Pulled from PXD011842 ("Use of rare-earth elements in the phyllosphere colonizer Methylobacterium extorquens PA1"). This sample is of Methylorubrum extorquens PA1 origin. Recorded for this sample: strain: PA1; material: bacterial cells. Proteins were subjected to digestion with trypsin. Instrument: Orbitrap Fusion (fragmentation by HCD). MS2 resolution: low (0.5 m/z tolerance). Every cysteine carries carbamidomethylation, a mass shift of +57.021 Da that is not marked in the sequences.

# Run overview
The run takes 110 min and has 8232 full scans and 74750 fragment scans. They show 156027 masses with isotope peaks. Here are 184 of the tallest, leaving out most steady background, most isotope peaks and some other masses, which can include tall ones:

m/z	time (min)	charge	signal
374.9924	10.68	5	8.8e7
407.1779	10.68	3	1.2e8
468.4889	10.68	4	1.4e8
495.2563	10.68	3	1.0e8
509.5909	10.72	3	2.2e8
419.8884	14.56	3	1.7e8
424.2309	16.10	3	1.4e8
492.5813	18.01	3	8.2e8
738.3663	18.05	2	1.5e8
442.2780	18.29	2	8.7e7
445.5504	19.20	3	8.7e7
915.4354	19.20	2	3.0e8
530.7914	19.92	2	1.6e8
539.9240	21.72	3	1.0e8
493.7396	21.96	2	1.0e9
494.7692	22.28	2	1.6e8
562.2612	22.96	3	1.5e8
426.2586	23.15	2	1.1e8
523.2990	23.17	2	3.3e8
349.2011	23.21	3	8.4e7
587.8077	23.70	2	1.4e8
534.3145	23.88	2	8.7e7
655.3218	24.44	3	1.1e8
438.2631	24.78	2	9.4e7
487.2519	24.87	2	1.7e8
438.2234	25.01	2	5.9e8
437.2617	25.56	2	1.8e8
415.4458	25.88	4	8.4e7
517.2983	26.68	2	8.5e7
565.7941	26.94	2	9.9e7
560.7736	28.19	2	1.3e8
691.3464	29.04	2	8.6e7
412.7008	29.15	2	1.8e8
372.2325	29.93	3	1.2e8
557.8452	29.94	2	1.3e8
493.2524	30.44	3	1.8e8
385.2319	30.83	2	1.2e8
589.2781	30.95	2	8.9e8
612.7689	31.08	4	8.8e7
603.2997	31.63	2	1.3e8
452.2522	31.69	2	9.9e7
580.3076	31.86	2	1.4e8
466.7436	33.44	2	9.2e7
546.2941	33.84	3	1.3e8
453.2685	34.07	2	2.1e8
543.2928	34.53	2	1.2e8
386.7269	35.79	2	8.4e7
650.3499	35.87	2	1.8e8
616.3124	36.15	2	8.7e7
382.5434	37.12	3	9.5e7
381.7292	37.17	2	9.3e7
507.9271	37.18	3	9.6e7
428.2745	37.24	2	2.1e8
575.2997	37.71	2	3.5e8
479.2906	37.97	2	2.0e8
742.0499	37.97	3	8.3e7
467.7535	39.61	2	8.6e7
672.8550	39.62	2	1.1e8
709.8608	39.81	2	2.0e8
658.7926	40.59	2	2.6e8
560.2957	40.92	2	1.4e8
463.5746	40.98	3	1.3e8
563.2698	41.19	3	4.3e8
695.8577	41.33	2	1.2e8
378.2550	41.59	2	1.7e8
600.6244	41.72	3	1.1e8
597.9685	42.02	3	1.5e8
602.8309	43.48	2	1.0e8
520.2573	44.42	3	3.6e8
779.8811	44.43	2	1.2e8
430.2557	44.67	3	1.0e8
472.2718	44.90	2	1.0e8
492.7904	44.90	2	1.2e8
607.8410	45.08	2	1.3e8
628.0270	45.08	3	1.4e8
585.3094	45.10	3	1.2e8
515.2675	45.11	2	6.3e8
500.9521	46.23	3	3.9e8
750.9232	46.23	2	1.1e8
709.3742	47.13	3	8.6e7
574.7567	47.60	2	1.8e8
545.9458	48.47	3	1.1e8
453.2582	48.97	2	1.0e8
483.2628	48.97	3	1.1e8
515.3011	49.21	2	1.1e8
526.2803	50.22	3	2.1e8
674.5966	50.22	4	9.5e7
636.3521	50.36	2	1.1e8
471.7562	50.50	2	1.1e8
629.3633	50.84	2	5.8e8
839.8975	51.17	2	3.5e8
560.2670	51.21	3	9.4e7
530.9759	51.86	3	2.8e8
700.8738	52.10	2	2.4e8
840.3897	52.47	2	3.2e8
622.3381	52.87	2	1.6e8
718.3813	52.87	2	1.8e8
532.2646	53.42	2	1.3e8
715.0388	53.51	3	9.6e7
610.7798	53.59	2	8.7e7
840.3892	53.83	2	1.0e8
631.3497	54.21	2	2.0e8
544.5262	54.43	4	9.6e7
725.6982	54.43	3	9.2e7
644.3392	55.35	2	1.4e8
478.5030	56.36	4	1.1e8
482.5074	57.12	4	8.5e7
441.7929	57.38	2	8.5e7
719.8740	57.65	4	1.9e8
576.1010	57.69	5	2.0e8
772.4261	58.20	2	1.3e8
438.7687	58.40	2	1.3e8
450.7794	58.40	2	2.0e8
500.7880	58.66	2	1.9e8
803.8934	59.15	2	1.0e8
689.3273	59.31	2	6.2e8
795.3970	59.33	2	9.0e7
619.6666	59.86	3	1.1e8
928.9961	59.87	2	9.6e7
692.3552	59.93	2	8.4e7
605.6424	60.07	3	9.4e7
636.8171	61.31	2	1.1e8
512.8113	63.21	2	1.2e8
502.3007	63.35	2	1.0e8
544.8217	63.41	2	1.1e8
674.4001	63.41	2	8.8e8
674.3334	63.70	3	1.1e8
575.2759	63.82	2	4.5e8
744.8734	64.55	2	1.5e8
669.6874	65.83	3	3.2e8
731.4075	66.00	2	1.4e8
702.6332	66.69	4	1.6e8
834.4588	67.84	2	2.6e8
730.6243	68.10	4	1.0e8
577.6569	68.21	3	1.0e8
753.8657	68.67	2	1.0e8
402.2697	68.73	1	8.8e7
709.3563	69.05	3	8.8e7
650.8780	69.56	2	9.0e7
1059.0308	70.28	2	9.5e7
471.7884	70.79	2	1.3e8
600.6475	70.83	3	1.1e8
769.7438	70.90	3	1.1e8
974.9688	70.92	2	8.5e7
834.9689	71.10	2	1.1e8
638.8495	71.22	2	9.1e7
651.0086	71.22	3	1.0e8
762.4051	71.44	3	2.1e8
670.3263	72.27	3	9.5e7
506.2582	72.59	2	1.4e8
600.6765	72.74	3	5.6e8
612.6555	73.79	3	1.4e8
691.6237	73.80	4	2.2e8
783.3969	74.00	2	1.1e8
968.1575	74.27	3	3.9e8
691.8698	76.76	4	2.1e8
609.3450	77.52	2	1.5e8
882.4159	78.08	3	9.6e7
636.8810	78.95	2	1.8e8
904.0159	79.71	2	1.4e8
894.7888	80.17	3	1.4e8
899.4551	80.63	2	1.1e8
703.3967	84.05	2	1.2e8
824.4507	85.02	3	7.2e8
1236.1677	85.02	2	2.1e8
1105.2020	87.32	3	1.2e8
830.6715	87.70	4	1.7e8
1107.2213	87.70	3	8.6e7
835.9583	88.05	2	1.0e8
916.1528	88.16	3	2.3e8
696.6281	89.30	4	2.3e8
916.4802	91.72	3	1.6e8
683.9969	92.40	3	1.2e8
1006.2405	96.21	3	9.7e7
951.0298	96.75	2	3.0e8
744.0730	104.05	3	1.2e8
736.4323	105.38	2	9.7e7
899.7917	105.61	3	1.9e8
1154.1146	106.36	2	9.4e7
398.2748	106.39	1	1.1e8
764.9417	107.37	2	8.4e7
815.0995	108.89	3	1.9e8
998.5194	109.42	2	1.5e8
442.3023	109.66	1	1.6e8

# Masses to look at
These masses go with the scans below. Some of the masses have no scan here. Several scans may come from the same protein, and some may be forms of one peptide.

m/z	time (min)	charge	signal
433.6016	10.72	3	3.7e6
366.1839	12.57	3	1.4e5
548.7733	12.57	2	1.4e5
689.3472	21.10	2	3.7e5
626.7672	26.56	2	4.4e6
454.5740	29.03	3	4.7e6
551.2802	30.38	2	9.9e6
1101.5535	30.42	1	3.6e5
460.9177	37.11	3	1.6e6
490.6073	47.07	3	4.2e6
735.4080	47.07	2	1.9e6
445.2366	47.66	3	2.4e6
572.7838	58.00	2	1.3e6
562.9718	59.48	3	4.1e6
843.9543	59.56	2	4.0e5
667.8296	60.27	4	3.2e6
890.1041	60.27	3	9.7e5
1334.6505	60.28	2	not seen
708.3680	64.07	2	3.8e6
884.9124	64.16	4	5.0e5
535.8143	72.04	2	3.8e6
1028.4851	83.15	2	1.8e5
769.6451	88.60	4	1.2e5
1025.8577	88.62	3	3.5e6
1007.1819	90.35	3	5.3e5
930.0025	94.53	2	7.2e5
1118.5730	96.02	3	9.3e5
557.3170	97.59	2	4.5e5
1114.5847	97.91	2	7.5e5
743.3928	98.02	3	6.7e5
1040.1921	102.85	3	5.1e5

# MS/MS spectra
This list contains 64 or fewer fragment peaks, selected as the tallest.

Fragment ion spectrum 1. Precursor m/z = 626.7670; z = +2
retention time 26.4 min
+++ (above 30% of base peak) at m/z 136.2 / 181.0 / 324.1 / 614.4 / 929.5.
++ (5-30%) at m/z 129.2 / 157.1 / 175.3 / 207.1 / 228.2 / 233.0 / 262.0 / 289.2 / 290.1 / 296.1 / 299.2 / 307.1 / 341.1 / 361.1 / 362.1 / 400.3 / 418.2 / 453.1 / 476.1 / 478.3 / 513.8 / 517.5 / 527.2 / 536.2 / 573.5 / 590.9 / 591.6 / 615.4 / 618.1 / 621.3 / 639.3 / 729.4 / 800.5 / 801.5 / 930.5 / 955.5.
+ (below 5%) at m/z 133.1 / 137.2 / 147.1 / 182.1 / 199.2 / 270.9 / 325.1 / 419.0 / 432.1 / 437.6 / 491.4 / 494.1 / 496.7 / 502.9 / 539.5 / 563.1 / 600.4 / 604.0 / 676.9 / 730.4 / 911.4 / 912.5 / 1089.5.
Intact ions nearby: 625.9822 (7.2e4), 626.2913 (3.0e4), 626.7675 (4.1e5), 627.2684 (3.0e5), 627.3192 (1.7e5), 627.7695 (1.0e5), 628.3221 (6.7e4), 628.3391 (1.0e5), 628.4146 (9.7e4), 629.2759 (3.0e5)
Leading candidate: YCEADPVEGGR
Conf.: very strong, 99%
Other possibilities: none in contention
Ions assigned:
y1-H2O 157.1
y1 175.3
y3 289.2
a2 296.1
b2-NH3 307.1
b2 324.1
y4-H2O 400.3
y4 418.2
b3 453.1
y6 614.4
y6 13C 615.4
b5-H2O 621.3
b5 639.3
y7 729.4
y7 13C 730.4
y8 800.5
y8 13C 801.5
y9-H2O 911.4
y9 929.5
y9 13C 930.5
y10 1089.5

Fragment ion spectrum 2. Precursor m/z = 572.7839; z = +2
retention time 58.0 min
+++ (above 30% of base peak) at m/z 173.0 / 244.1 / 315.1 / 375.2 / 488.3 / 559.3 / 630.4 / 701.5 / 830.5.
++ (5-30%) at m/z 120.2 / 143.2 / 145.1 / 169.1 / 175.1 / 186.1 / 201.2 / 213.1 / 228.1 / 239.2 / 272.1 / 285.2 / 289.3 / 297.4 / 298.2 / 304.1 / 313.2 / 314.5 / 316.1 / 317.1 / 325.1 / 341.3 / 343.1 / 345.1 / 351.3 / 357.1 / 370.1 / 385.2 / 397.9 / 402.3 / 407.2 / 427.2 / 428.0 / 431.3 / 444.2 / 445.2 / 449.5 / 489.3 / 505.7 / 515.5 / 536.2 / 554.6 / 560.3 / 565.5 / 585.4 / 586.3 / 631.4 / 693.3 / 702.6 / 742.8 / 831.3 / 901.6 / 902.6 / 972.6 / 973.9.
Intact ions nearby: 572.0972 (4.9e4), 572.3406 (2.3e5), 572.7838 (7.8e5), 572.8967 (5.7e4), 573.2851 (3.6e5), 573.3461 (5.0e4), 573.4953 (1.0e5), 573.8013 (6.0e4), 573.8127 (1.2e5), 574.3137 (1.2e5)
Leading candidate: (carb)-EAAEAAALAER
Conf.: strong, 90%
Other possibilities: none in contention
Ions assigned:
a1 145.1
b1 173.0
y1 175.1
b2 244.1
y2 304.1
b3 315.1
y7++ 351.3
y3 375.2
b4-NH3 427.2
b4 444.2
b4 13C 445.2
y4 488.3
y4 13C 489.3
y5 559.3
y5 13C 560.3
b6 586.3
y6 630.4
y6 13C 631.4
y7 701.5
y7 13C 702.6
y8 830.5
y9 901.6
y9 13C 902.6
y10 972.6

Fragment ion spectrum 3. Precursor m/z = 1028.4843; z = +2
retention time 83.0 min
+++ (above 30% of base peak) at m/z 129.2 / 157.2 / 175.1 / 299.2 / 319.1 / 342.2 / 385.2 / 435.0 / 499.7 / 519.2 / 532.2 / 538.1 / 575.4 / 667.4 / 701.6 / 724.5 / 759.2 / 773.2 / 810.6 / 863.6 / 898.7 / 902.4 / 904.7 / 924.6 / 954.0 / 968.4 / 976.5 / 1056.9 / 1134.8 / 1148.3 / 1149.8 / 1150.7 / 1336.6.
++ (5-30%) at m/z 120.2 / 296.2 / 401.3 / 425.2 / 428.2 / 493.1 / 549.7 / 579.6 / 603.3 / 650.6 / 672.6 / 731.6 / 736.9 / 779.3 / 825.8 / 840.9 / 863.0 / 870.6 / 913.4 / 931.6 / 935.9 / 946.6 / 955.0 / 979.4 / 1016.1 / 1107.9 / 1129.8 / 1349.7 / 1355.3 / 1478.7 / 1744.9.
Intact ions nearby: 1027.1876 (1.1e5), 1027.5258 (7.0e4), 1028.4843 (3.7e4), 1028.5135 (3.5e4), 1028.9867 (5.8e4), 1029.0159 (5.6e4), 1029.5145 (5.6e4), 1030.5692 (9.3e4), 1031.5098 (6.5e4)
Leading candidate: FASCIAAGESWQDTFPLR
Conf.: weak, 55%
Other possibilities: another sequence or form [weak, 45%]
Ions assigned:
y1-H2O 157.2
y1 175.1
y3 385.2
y4 532.2
y9++ 575.4
y9 1149.8

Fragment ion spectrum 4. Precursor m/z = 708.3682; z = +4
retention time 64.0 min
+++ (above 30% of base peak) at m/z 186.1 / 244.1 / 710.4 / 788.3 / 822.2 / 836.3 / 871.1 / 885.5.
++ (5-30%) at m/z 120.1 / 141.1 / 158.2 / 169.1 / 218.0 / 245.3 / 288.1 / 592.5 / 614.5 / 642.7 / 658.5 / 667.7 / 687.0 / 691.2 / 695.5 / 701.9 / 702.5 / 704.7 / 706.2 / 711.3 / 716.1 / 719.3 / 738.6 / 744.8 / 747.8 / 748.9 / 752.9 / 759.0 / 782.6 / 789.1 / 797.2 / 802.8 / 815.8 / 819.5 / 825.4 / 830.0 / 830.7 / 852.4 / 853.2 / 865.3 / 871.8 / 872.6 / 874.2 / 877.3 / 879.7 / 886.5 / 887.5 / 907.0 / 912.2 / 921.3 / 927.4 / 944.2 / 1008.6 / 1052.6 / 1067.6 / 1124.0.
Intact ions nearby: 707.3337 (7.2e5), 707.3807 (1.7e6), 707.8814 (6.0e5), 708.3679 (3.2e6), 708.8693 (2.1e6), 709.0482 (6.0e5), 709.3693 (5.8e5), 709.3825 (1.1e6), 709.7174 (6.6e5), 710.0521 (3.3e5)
Leading candidate: no confident match

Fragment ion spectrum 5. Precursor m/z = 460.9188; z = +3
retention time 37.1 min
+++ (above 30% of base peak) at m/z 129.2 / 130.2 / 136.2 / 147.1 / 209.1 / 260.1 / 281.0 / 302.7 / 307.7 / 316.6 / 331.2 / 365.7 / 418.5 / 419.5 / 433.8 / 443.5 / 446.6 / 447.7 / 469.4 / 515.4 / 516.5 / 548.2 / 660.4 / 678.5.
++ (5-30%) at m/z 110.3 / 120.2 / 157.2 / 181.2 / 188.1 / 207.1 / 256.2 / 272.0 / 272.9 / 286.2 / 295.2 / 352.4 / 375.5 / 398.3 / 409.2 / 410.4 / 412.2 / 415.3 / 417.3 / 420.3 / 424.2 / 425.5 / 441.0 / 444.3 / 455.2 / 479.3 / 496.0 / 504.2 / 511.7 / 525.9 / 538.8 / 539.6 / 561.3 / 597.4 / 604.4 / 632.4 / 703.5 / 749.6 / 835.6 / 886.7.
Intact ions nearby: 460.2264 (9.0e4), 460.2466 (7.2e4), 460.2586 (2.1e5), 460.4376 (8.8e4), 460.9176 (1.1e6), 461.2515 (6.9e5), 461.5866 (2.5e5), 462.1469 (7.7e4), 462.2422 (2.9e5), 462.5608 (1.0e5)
Leading candidate: not identified

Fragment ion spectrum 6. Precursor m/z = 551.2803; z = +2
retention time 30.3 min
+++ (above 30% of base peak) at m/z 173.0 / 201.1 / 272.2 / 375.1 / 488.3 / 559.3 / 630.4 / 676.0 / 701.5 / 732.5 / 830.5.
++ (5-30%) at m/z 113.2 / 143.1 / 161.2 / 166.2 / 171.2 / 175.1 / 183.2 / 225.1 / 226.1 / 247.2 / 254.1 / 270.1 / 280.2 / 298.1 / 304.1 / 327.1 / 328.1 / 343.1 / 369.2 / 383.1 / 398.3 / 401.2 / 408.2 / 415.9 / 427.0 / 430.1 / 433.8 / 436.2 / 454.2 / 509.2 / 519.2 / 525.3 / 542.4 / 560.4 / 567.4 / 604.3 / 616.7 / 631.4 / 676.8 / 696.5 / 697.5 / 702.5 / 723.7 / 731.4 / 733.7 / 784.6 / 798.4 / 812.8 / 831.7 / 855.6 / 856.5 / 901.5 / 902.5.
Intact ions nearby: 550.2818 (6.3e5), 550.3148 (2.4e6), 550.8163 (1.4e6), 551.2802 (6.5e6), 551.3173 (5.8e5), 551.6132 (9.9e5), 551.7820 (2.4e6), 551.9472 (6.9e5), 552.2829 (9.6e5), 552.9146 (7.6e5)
Against scan 2, the neutral mass is about 43.01 Da lighter. Shared peaks include scan 2's y2, y3, y4, y5, y6, y7, y8 and y9. Moved by the same mass: scan 2's b2 to 201.1, b3 to 272.2, b4 to 401.2.
Leading candidate: EAAEAAALAER
Conf.: very strong, 99%
Other possibilities: none in contention
Ions assigned:
a2 173.0
y1 175.1
b2-H2O 183.2
b2 201.1
b3-H2O 254.1
b3 272.2
y5++ 280.2
y2 304.1
y3 375.1
b4 401.2
y8++ 415.9
b5-H2O 454.2
y4 488.3
b6-H2O 525.3
precursor-H2O++ 542.4
y5 559.3
y5 13C 560.4
y6 630.4
y6 13C 631.4
y7 701.5
y7 13C 702.5
b9 798.4
y8 830.5
y9 901.5
y9 13C 902.5

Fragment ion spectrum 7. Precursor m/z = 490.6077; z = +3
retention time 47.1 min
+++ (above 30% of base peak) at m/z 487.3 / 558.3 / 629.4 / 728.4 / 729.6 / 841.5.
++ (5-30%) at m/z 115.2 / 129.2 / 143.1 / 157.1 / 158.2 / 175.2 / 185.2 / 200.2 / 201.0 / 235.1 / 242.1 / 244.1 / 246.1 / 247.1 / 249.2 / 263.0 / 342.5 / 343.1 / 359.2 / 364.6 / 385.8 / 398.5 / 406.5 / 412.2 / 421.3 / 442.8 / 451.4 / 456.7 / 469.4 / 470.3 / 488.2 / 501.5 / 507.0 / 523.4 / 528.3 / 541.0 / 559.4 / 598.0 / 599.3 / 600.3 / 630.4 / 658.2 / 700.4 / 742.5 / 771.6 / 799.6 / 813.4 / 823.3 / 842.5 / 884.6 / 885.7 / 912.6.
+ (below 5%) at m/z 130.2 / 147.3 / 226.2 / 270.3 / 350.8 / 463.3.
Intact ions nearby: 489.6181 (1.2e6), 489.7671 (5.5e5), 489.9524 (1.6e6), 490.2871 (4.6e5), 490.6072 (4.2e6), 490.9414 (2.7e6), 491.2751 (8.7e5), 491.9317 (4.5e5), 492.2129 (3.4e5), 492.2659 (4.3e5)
Leading candidate: LREEAELAAQLAR
Conf.: very strong, 99%
Other possibilities: none in contention
Ions assigned:
y1-H2O 157.1
y1 175.2
b3++ 200.2
y4++ 244.1
y2 246.1
b2 270.3
y3 359.2
b6++ 364.6
b7++ 421.3
b8++ 456.7
y4-NH3 470.3
y4 487.3
y4 13C 488.2
b4 528.3
y5 558.3
y5 13C 559.4
b5 599.3
b5 13C 600.3
y6 629.4
y6 13C 630.4
b6 728.4
b6 13C 729.6
y7 742.5
b7 841.5
b7 13C 842.5
b8 912.6

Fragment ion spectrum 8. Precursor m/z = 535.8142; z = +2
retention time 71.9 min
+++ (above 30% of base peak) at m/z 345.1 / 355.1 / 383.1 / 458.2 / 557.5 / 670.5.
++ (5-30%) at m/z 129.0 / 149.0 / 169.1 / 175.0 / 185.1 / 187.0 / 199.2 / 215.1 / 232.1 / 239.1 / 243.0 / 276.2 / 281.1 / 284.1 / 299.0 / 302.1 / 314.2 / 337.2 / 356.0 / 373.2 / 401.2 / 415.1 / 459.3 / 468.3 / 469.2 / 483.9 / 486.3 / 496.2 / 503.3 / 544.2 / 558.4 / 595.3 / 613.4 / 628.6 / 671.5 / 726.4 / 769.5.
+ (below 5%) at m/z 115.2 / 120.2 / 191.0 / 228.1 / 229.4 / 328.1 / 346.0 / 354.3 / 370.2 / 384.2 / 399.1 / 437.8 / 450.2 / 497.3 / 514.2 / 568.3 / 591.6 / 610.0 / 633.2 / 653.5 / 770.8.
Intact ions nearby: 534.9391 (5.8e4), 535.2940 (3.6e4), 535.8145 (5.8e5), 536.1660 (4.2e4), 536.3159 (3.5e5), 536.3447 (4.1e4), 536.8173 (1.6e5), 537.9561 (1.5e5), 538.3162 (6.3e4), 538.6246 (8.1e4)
Leading candidate: EGDVLVLIGR
Conf.: very strong, 99%
Other possibilities: none in contention
Ions assigned:
b2-H2O 169.1
y1 175.0
b2 187.0
y2-NH3 215.1
y2 232.1
b3-H2O 284.1
b3 302.1
y3 345.1
a4 373.2
b4-H2O 383.1
b4-H2O 13C 384.2
b4 401.2
y4 458.2
y4 13C 459.3
b5-H2O 496.2
b5-H2O 13C 497.3
b5 514.2
y5 557.5
y5 13C 558.4
b6-H2O 595.3
b6 613.4
y6-NH3 653.5
y6 670.5
y6 13C 671.5
b7 726.4
y7 769.5

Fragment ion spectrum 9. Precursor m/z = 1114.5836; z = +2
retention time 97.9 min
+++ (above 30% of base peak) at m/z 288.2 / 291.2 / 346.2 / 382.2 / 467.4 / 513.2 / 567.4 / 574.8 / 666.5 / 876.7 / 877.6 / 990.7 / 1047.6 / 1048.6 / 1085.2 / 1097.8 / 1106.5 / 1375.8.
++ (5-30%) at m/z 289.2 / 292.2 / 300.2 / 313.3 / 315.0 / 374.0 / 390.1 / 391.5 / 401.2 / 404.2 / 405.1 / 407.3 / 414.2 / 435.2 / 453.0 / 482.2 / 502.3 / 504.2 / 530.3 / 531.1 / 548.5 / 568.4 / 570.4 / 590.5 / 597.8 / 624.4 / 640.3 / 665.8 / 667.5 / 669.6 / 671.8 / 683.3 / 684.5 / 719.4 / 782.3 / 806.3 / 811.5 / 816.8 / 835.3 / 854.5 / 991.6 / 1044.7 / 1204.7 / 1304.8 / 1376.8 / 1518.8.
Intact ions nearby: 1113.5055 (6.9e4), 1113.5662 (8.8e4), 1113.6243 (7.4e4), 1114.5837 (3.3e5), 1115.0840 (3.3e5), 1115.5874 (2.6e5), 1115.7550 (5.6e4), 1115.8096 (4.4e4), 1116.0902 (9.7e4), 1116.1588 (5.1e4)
Leading candidate: TDAIFYAAATGVGNPIVYLGSK
Conf.: very strong, 99%
Other possibilities: none in contention
Ions assigned:
b3 288.2
y3 291.2
b4 401.2
y4 404.2
b5-H2O 530.3
b5 548.5
y5 567.4
y5 13C 568.4
y6 666.5
a6 683.3
b7 782.3
b8-H2O 835.3
y8 876.7
y8 13C 877.6
y9 990.7
y9 13C 991.6
y10 1047.6
y10 13C 1048.6
precursor-NH3++ 1106.5
y13 1304.8
y14 1375.8
y14 13C 1376.8

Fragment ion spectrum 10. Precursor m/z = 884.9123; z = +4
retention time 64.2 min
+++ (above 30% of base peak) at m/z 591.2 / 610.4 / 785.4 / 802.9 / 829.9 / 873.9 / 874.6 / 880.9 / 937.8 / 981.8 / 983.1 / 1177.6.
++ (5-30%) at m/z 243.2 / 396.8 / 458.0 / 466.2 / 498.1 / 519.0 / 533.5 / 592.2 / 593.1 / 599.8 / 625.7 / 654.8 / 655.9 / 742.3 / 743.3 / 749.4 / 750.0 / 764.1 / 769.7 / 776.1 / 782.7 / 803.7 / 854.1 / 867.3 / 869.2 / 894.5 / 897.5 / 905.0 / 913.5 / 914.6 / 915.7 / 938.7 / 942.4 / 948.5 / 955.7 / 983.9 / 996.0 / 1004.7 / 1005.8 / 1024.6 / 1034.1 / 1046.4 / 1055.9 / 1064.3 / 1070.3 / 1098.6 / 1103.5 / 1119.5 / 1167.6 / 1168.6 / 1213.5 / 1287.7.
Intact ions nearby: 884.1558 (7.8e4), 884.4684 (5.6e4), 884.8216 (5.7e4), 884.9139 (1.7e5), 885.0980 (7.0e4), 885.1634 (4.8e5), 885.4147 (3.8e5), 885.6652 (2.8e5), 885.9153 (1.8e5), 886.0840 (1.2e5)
Leading candidate: (carb)-DGIHGATMASAEFDESSESKRPTVQVGDPFAEK
Conf.: moderate, 75%
Other possibilities: another sequence or form [very weak, 25%]
Ions assigned:
b4 466.2
y5 591.2
y5 13C 592.2
y18+++ 654.8
y21+++ 785.4
y15++ 829.9
y16++ 894.5
b9 897.5
y17++ 937.8
y18++ 981.8
b28+++ or b19++ 983.1
y28+++ 1005.8
y29+++ 1024.6
y19++ 1046.4
y30+++ 1070.3
y20++ 1103.5
y12 1287.7

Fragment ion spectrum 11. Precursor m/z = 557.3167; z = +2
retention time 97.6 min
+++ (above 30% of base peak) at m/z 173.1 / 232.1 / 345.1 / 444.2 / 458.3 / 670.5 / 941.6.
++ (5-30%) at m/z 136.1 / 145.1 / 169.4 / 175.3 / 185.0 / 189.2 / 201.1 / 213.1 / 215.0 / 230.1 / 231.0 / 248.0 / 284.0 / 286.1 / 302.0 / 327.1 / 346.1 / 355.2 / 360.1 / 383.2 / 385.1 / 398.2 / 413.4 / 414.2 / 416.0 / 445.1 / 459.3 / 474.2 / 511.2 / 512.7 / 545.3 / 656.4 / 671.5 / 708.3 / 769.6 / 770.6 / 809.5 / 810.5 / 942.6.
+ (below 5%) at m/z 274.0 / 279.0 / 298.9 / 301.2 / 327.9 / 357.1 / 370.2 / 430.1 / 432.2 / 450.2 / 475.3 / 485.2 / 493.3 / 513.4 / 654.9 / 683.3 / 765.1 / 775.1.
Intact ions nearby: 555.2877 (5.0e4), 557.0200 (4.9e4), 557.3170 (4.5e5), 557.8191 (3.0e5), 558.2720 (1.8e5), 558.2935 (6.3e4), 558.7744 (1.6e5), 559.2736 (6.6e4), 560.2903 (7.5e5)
Compared with scan 8, the neutral mass is about 43.00 Da heavier. The peaks in common include that scan's y2, y4, y6 and y7. Moved by the same mass: scan 8's b2 to 230.1, b3 to 345.1, b4 to 444.2, b6 to 656.4.
Leading candidate: (carb)-EGDVLVLIGR
Conf.: strong, 90%
Other possibilities: none in contention
Ions assigned:
a1 145.1
b1 173.1
y2-NH3 215.0
b2 230.1
y2 232.1
b3-H2O 327.1
b3 345.1
b4 444.2
b4 13C 445.1
y4 458.3
y4 13C 459.3
b6 656.4
y6 670.5
y6 13C 671.5
y7 769.6
y7 13C 770.6
y9 941.6
y9 13C 942.6

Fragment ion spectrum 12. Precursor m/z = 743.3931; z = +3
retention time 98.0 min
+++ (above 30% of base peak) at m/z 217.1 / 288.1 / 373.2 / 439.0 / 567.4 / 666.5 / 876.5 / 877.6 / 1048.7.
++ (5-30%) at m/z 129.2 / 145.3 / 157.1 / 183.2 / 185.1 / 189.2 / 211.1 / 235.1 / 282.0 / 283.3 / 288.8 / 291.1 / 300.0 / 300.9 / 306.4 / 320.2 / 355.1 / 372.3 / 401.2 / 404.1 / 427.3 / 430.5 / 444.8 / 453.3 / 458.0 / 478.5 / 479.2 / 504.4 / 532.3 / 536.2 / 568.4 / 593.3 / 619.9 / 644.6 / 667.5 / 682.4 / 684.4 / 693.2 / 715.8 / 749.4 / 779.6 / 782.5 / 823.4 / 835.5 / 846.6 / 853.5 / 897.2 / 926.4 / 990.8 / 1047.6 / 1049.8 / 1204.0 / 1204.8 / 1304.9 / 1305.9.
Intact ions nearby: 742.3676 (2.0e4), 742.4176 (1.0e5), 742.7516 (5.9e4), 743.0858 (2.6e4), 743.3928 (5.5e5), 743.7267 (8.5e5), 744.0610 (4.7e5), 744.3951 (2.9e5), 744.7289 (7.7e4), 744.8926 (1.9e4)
Same neutral mass as scan 9, in a different charge state and at about the same time. Shared peaks include scan 9's y3, y4, y5, y6, y8, y9, y10 and y13.
Leading candidate: TDAIFYAAATGVGNPIVYLGSK
Conf.: very strong, 99%
Other possibilities: none in contention
Ions assigned:
y1-H2O 129.2
a2 189.2
b2 217.1
b3 288.1
y3 291.1
a4 373.2
b4 401.2
y4 404.1
y8++ 439.0
y5 567.4
y5 13C 568.4
b13++ 619.9
y6 666.5
y6 13C 667.5
y7 779.6
b7 782.5
b8-H2O 835.5
b8 853.5
y8 876.5
y8 13C 877.6
y9 990.8
y10 1047.6
y13 1304.9
y13 13C 1305.9

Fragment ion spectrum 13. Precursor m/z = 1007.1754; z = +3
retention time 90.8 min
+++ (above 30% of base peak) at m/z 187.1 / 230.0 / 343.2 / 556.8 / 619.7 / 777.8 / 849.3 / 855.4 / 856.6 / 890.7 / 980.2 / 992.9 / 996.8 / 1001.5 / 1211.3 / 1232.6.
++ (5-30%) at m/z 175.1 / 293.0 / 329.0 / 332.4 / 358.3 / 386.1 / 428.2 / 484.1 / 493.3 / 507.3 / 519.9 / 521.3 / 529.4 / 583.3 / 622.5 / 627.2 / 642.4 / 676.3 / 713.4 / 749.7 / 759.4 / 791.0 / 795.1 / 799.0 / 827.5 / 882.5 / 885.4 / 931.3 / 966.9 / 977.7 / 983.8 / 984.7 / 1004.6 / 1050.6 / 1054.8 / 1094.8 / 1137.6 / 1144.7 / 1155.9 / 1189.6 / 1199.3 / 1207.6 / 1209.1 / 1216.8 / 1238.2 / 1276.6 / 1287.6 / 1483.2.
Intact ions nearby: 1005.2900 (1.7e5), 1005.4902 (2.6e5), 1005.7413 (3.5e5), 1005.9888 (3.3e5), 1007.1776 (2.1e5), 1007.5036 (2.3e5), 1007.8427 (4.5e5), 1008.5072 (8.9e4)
Leading candidate: (carb)-WVYEQYDHFILGNTVQKPGGDAAIVR
Conf.: weak, 40%
Other possibilities: another sequence or form [weak, 60%]
Ions assigned:
y1 175.1
b1 230.0
b2 329.0
y9++ 428.2
y5 529.4
y18+++ 619.7
y14++ 713.4
y9 855.4
y9 13C 856.6
y19++ 996.8
precursor-H2O+++ 1001.5
y20++ 1054.8

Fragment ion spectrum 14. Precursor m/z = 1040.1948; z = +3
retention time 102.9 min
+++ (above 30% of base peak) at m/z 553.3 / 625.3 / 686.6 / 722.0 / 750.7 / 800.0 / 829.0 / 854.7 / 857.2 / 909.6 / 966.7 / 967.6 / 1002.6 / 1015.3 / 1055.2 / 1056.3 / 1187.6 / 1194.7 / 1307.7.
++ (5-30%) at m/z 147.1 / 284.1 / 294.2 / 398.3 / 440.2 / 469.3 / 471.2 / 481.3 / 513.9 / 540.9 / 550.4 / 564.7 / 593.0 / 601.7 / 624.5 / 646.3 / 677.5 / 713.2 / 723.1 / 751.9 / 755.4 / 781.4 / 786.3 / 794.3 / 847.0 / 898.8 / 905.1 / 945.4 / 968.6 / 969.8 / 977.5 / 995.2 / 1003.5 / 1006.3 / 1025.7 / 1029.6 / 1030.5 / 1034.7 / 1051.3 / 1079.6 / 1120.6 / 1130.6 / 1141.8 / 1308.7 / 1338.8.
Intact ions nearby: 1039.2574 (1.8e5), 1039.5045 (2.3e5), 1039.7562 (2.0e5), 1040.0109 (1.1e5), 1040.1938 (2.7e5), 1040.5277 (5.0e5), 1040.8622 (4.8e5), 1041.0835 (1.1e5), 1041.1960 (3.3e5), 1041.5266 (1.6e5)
Leading candidate: none found

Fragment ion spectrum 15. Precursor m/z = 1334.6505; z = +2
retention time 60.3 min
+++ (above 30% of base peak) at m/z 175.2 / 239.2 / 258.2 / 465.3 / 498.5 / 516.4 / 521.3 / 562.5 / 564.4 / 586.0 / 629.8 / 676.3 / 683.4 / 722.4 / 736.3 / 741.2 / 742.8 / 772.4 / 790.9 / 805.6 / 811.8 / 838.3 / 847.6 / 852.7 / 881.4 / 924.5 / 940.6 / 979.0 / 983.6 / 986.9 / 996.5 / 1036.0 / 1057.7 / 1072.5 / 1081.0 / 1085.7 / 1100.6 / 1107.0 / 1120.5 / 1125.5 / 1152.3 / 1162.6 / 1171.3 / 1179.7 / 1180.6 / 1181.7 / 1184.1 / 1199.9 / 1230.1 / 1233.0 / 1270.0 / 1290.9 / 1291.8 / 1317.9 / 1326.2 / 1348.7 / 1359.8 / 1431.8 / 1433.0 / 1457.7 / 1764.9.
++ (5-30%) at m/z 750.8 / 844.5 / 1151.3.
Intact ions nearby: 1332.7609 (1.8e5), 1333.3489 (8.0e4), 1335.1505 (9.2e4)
Leading candidate: MESHNHPSFIEPYQGAATGVGGILR
Conf.: strong, 90%
Other possibilities: none in contention
Ions assigned:
y1 175.2
b6 736.3
y8 772.4
b10-H2O 1162.6
b10 1180.6
b10 13C 1181.7
y14 1359.8

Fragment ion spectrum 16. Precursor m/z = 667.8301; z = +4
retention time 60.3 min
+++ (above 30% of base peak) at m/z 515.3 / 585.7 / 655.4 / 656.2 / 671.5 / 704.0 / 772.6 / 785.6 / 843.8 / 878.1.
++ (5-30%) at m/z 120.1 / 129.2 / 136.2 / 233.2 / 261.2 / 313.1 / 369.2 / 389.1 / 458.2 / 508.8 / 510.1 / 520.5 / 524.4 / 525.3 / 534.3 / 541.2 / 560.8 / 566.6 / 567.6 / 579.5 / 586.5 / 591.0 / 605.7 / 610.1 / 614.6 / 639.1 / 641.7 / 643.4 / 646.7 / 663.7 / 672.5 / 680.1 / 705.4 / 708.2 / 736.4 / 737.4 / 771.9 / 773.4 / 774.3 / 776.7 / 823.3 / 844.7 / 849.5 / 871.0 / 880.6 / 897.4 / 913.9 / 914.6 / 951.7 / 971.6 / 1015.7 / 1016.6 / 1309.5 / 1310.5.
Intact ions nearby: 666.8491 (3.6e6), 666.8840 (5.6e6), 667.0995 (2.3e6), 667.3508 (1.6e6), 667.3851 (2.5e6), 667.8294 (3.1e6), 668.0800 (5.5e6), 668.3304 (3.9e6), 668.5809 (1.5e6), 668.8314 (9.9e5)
Leading candidate: MESHNHPSFIEPYQGAATGVGGILR
Conf.: very strong, 99%
Other possibilities: none in contention
Ions assigned:
Imm-F 120.1
Imm-Y 136.2
a2 233.2
b2 261.2
y4 or y10++ 458.2
y5 515.3
b13+++ 524.4
b9++ 534.3
b15+++ 585.7
b10++ 591.0
y6 614.6
b11++ 655.4
precursor-H2O++++ 663.7
y7 671.5
y7 13C 672.5
b12++ 704.0
b6 736.4
b6 13C 737.4
y8 772.6
b13-H2O++ 776.7
b13++ 785.6
y9 843.8
y9 13C 844.7
b14++ 849.5
b15++ 878.1
b16++ 913.9
y10 914.6
y11 971.6
b11 1309.5
b11 13C 1310.5

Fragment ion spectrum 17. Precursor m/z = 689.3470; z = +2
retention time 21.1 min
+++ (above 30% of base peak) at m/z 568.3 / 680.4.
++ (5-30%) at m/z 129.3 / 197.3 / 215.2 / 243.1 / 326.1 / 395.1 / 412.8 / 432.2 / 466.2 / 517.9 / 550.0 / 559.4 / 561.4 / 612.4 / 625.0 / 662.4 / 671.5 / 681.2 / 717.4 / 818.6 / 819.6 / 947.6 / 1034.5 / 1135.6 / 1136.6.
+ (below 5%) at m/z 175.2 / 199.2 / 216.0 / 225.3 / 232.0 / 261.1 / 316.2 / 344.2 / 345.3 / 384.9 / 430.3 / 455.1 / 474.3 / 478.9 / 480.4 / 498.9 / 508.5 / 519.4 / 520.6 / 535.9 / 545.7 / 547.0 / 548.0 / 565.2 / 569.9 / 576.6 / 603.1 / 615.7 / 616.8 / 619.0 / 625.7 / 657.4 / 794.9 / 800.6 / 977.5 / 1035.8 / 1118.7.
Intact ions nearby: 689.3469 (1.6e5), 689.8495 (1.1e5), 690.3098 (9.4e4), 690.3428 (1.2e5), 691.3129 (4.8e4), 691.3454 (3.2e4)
Leading candidate: EITSEEKESLGR
Conf.: very strong, 99%
Other possibilities: none in contention
Ions assigned:
y1 175.2
a2 or y2-NH3 215.2
b2-H2O 225.3
b2 243.1
a3 316.2
b3 344.2
y4 432.2
y9++ 517.9
y10-H2O++ 559.4
y5 561.4
y10++ 568.3
precursor-H2O++ 680.4
y7 818.6
y7 13C 819.6
y8 947.6
y9 1034.5
y10 1135.6
y10 13C 1136.6

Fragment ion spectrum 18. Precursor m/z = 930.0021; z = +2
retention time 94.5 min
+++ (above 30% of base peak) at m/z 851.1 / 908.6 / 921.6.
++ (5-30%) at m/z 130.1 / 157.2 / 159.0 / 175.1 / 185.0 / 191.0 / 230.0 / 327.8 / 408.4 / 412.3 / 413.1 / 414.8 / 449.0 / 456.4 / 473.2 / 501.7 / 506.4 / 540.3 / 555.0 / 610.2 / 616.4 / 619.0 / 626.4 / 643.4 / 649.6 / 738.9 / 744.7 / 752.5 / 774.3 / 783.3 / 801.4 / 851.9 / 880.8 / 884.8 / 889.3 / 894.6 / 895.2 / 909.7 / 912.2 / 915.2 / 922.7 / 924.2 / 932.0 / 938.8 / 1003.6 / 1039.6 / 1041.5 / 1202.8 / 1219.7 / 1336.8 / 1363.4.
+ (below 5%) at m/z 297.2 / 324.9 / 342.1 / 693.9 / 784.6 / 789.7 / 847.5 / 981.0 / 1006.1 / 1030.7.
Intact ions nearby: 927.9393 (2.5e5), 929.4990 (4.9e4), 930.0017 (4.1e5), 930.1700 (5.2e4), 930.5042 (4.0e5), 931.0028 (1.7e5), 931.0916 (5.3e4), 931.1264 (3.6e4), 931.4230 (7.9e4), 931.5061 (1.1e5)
Leading candidate: (carb)-DVFTMGARPIAALNALR
Conf.: moderate, 75%
Other possibilities: another sequence or form [very weak, 25%]
Ions assigned:
y1-H2O 157.2
b1 159.0
y1 175.1
y4-NH3 456.4
b4 506.4
y16++ 851.1
y9 938.8
b11 1202.8
y13-NH3 1336.8

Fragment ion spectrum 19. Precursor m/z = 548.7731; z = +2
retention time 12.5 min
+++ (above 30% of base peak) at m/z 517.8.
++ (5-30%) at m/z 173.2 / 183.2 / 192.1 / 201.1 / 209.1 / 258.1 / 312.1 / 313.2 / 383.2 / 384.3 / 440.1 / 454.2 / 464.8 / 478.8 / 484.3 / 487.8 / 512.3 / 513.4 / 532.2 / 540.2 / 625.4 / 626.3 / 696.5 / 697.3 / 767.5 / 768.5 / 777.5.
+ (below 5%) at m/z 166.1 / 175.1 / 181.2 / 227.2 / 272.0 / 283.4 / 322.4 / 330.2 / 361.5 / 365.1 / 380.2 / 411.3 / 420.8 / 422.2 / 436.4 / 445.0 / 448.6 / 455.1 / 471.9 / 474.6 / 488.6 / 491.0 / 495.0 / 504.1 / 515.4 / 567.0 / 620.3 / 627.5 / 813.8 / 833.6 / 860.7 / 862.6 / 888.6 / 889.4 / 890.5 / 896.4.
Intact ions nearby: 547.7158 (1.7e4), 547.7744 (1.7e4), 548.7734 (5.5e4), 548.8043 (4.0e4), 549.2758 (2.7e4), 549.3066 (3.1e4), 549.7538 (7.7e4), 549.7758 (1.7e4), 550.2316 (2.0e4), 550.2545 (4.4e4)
Leading candidate: EAEAAIEHAR
Conf.: very strong, 99%
Other possibilities: none in contention
Ions assigned:
a2 173.2
y1 175.1
b2-H2O 183.2
b2 201.1
b3-H2O 312.1
b3 330.2
y3 or b4-H2O 383.2
y7++ 384.3
b5-H2O 454.2
y4 512.3
y5 625.4
y6 696.5
y7 767.5
y8 896.4

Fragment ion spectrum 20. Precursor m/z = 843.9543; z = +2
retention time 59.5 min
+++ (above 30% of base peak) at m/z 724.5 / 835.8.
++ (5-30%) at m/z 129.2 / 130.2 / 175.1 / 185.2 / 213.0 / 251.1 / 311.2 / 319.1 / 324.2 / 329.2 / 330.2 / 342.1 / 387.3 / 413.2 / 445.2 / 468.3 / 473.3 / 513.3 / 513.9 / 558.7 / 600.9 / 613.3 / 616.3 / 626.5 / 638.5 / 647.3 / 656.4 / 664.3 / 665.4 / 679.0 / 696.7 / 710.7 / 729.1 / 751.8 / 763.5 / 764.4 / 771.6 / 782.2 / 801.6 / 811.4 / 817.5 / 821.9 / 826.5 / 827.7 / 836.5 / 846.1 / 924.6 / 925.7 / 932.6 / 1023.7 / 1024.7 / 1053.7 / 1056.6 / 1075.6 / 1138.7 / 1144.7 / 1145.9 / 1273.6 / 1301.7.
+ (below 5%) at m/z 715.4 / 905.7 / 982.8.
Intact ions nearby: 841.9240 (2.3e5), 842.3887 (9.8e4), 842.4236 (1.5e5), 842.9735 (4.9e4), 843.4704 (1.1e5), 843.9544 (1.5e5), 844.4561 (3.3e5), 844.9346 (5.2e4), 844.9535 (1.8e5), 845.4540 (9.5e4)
Leading candidate: MFRNDVPITPELVR
Conf.: very strong, 99%
Other possibilities: none in contention
Ions assigned:
y1 175.1
a2 251.1
y3 387.3
y5 613.3
b5-NH3 647.3
b5 664.3
b5 13C 665.4
b6 763.5
precursor-NH3++ 835.8
y8 924.6
y9 1023.7
b9-H2O 1056.6
y10 1138.7

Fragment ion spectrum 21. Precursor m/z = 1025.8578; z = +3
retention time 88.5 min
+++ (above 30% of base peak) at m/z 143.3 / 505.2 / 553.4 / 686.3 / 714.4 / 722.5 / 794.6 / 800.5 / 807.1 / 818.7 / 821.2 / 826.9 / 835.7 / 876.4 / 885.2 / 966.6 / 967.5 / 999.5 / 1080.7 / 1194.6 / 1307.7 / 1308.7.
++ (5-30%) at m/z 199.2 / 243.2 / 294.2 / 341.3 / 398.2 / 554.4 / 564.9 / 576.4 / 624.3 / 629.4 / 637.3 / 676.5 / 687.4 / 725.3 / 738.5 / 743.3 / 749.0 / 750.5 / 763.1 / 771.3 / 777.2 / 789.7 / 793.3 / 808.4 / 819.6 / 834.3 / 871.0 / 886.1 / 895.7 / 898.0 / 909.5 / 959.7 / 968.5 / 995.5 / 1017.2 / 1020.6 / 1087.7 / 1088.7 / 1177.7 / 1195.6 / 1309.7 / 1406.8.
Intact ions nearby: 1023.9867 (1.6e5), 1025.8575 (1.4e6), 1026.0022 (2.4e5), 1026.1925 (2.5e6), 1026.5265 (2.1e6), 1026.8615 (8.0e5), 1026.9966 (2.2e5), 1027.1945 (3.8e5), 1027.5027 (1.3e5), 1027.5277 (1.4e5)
Leading candidate: GLPTSGPHVIQGPGENAGVIDIGDGLACVFK
Conf.: very strong, 99%
Other possibilities: none in contention
Ions assigned:
a2 143.3
y2 294.2
a4 341.3
y4 553.4
y5 624.3
b15++ 714.4
b16++ 771.3
y7 794.6
b17++ 807.1
b18++ 835.7
b19++ 885.2
y8 909.5
b10 959.7
y9 966.6
y9 13C 967.5
y20++ 995.5
b21++ 999.5
b11 1087.7
y11 1194.6
y11 13C 1195.6
y12 1307.7
y13 1406.8

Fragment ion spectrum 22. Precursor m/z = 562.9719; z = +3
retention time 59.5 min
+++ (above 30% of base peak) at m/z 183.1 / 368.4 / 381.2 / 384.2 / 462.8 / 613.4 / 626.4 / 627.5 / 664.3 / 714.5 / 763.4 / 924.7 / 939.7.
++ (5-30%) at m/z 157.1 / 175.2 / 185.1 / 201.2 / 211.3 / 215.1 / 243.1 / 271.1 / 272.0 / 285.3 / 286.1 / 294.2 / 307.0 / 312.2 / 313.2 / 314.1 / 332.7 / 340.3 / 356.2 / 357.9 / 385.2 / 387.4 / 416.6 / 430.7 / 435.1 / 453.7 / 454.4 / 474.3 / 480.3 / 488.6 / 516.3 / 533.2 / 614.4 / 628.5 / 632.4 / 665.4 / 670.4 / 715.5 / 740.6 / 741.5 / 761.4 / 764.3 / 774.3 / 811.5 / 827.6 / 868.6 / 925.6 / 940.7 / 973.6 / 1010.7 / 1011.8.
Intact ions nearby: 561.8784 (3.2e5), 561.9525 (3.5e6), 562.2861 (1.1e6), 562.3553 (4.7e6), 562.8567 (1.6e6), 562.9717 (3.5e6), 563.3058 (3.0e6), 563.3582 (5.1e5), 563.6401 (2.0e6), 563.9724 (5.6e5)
The same neutral mass as scan 20, in a different charge state and at about the same time. The peaks in common include that scan's b5, b6, y1, y3, y5 and y8.
Leading candidate: MFRNDVPITPELVR
Conf.: very strong, 99%
Other possibilities: none in contention
Ions assigned:
y1-H2O 157.1
y1 175.2
b5++ 332.7
y6++ 357.9
y3 387.4
b3 435.1
y8++ 462.8
y4 516.3
y5 613.4
y5 13C 614.4
b5 664.3
b5 13C 665.4
y6 714.5
y6 13C 715.5
b6 763.4
b6 13C 764.3
y7 827.6
y8 924.7
y8 13C 925.6
b8 973.6

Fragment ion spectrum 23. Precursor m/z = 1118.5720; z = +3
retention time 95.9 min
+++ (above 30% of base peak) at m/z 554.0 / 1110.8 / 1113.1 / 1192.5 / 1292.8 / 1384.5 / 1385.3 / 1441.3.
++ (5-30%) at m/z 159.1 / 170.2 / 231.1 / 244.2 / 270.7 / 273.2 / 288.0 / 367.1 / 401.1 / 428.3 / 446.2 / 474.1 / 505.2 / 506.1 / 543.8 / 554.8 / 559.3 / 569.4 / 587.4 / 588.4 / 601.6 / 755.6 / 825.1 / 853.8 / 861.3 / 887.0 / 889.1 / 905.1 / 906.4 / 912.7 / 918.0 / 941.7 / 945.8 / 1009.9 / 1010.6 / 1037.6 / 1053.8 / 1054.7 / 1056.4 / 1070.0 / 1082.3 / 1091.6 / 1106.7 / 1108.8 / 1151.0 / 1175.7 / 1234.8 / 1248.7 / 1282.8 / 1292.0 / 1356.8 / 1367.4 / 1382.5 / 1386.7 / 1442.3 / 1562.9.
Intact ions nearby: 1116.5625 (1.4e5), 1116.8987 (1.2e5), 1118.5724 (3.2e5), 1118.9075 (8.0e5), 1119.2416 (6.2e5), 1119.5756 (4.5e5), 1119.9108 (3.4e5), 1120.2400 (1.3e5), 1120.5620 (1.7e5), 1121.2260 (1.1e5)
Leading candidate: TEGWLGQSLYLSEIAGREEGAPPPVDLAIER
Conf.: very strong, 99%
Other possibilities: none in contention
Ions assigned:
Imm-W 159.1
b2 231.1
b3 288.0
a4 446.2
b4 474.1
y10++ 554.0
a5 559.3
b5-H2O or y16+++ 569.4
b5 587.4
b5 13C 588.4
y5 601.6
b7-NH3 755.6
y15++ or b15++ 825.1
y16++ or b16++ 853.8
y17++ 889.1
y8 912.7
y18++ 945.8
y19++ or y9 1009.9
y20++ 1053.8
y10 1106.7
y12 1234.8
b11 1248.7
y24-H2O++ 1282.8
y24++ 1292.0
y26++ 1384.5

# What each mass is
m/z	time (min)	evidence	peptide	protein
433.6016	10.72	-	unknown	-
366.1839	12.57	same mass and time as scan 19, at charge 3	EAEAAIEHAR	histidine kinase (A0A1S1P8C4)
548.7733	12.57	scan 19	EAEAAIEHAR	histidine kinase (A0A1S1P8C4)
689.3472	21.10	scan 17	EITSEEKESLGR	histidine kinase (A0A1S1P8C4)
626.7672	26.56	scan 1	YCEADPVEGGR	purL
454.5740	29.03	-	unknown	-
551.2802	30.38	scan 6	EAAEAAALAER	Uncharacterized protein (A0A1P8QPV4)
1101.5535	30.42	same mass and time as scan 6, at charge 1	EAAEAAALAER	Uncharacterized protein (A0A1P8QPV4)
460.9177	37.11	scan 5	unknown	-
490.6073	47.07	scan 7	LREEAELAAQLAR	Uncharacterized protein (A0A1P8QPV4)
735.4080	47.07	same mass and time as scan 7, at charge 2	LREEAELAAQLAR	Uncharacterized protein (A0A1P8QPV4)
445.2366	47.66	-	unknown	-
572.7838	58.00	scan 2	(carb)-EAAEAAALAER	Uncharacterized protein (A0A1P8QPV4)
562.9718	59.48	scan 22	MFRNDVPITPELVR	purL
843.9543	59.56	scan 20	MFRNDVPITPELVR	purL
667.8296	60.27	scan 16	MESHNHPSFIEPYQGAATGVGGILR	purL
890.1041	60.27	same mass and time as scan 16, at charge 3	MESHNHPSFIEPYQGAATGVGGILR	purL
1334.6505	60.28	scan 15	MESHNHPSFIEPYQGAATGVGGILR	purL
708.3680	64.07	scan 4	unknown	-
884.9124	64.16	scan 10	(carb)-DGIHGATMASAEFDESSESKRPTVQVGDPFAEK (uncertain)	purL, if the peptide is right
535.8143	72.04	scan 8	EGDVLVLIGR	purL
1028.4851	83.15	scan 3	FASCIAAGESWQDTFPLR (uncertain)	histidine kinase (A0A1S1P8C4), if the peptide is right
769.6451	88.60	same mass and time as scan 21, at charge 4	GLPTSGPHVIQGPGENAGVIDIGDGLACVFK	purL
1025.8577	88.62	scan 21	GLPTSGPHVIQGPGENAGVIDIGDGLACVFK	purL
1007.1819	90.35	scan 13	(carb)-WVYEQYDHFILGNTVQKPGGDAAIVR (only a guess)	purL, if the peptide is right
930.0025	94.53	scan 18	(carb)-DVFTMGARPIAALNALR (uncertain)	purL, if the peptide is right
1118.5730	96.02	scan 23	TEGWLGQSLYLSEIAGREEGAPPPVDLAIER	purL
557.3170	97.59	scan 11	(carb)-EGDVLVLIGR	purL
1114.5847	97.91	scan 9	TDAIFYAAATGVGNPIVYLGSK	purL
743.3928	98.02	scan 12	TDAIFYAAATGVGNPIVYLGSK	purL
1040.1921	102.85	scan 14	unknown	-

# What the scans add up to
- Scans 1, 8, 9, 11, 12, 15, 16, 20, 21, 22 and 23: 7 peptides of Phosphoribosylformylglycinamidine synthase subunit PurL (purL, A0AAX3WEU2, Methylorubrum extorquens). These scans cover residues 1-14, 61-116, 191-212, 461-471 and 569-609 of its 741 residues. Scans 10, 13 and 18 may belong here too.
- Scans 2, 6 and 7: 2 peptides of Uncharacterized protein (KEC54_22240, A0A1P8QPV4, Methylorubrum extorquens). These scans cover residues 76-99 of its 126 residues.
- Scans 17 and 19: 2 peptides of histidine kinase (BK022_05370, A0A1S1P8C4, Methylorubrum extorquens). These scans cover residues 269-278 and 747-758 of its 803 residues. Scan 3 may belong here too.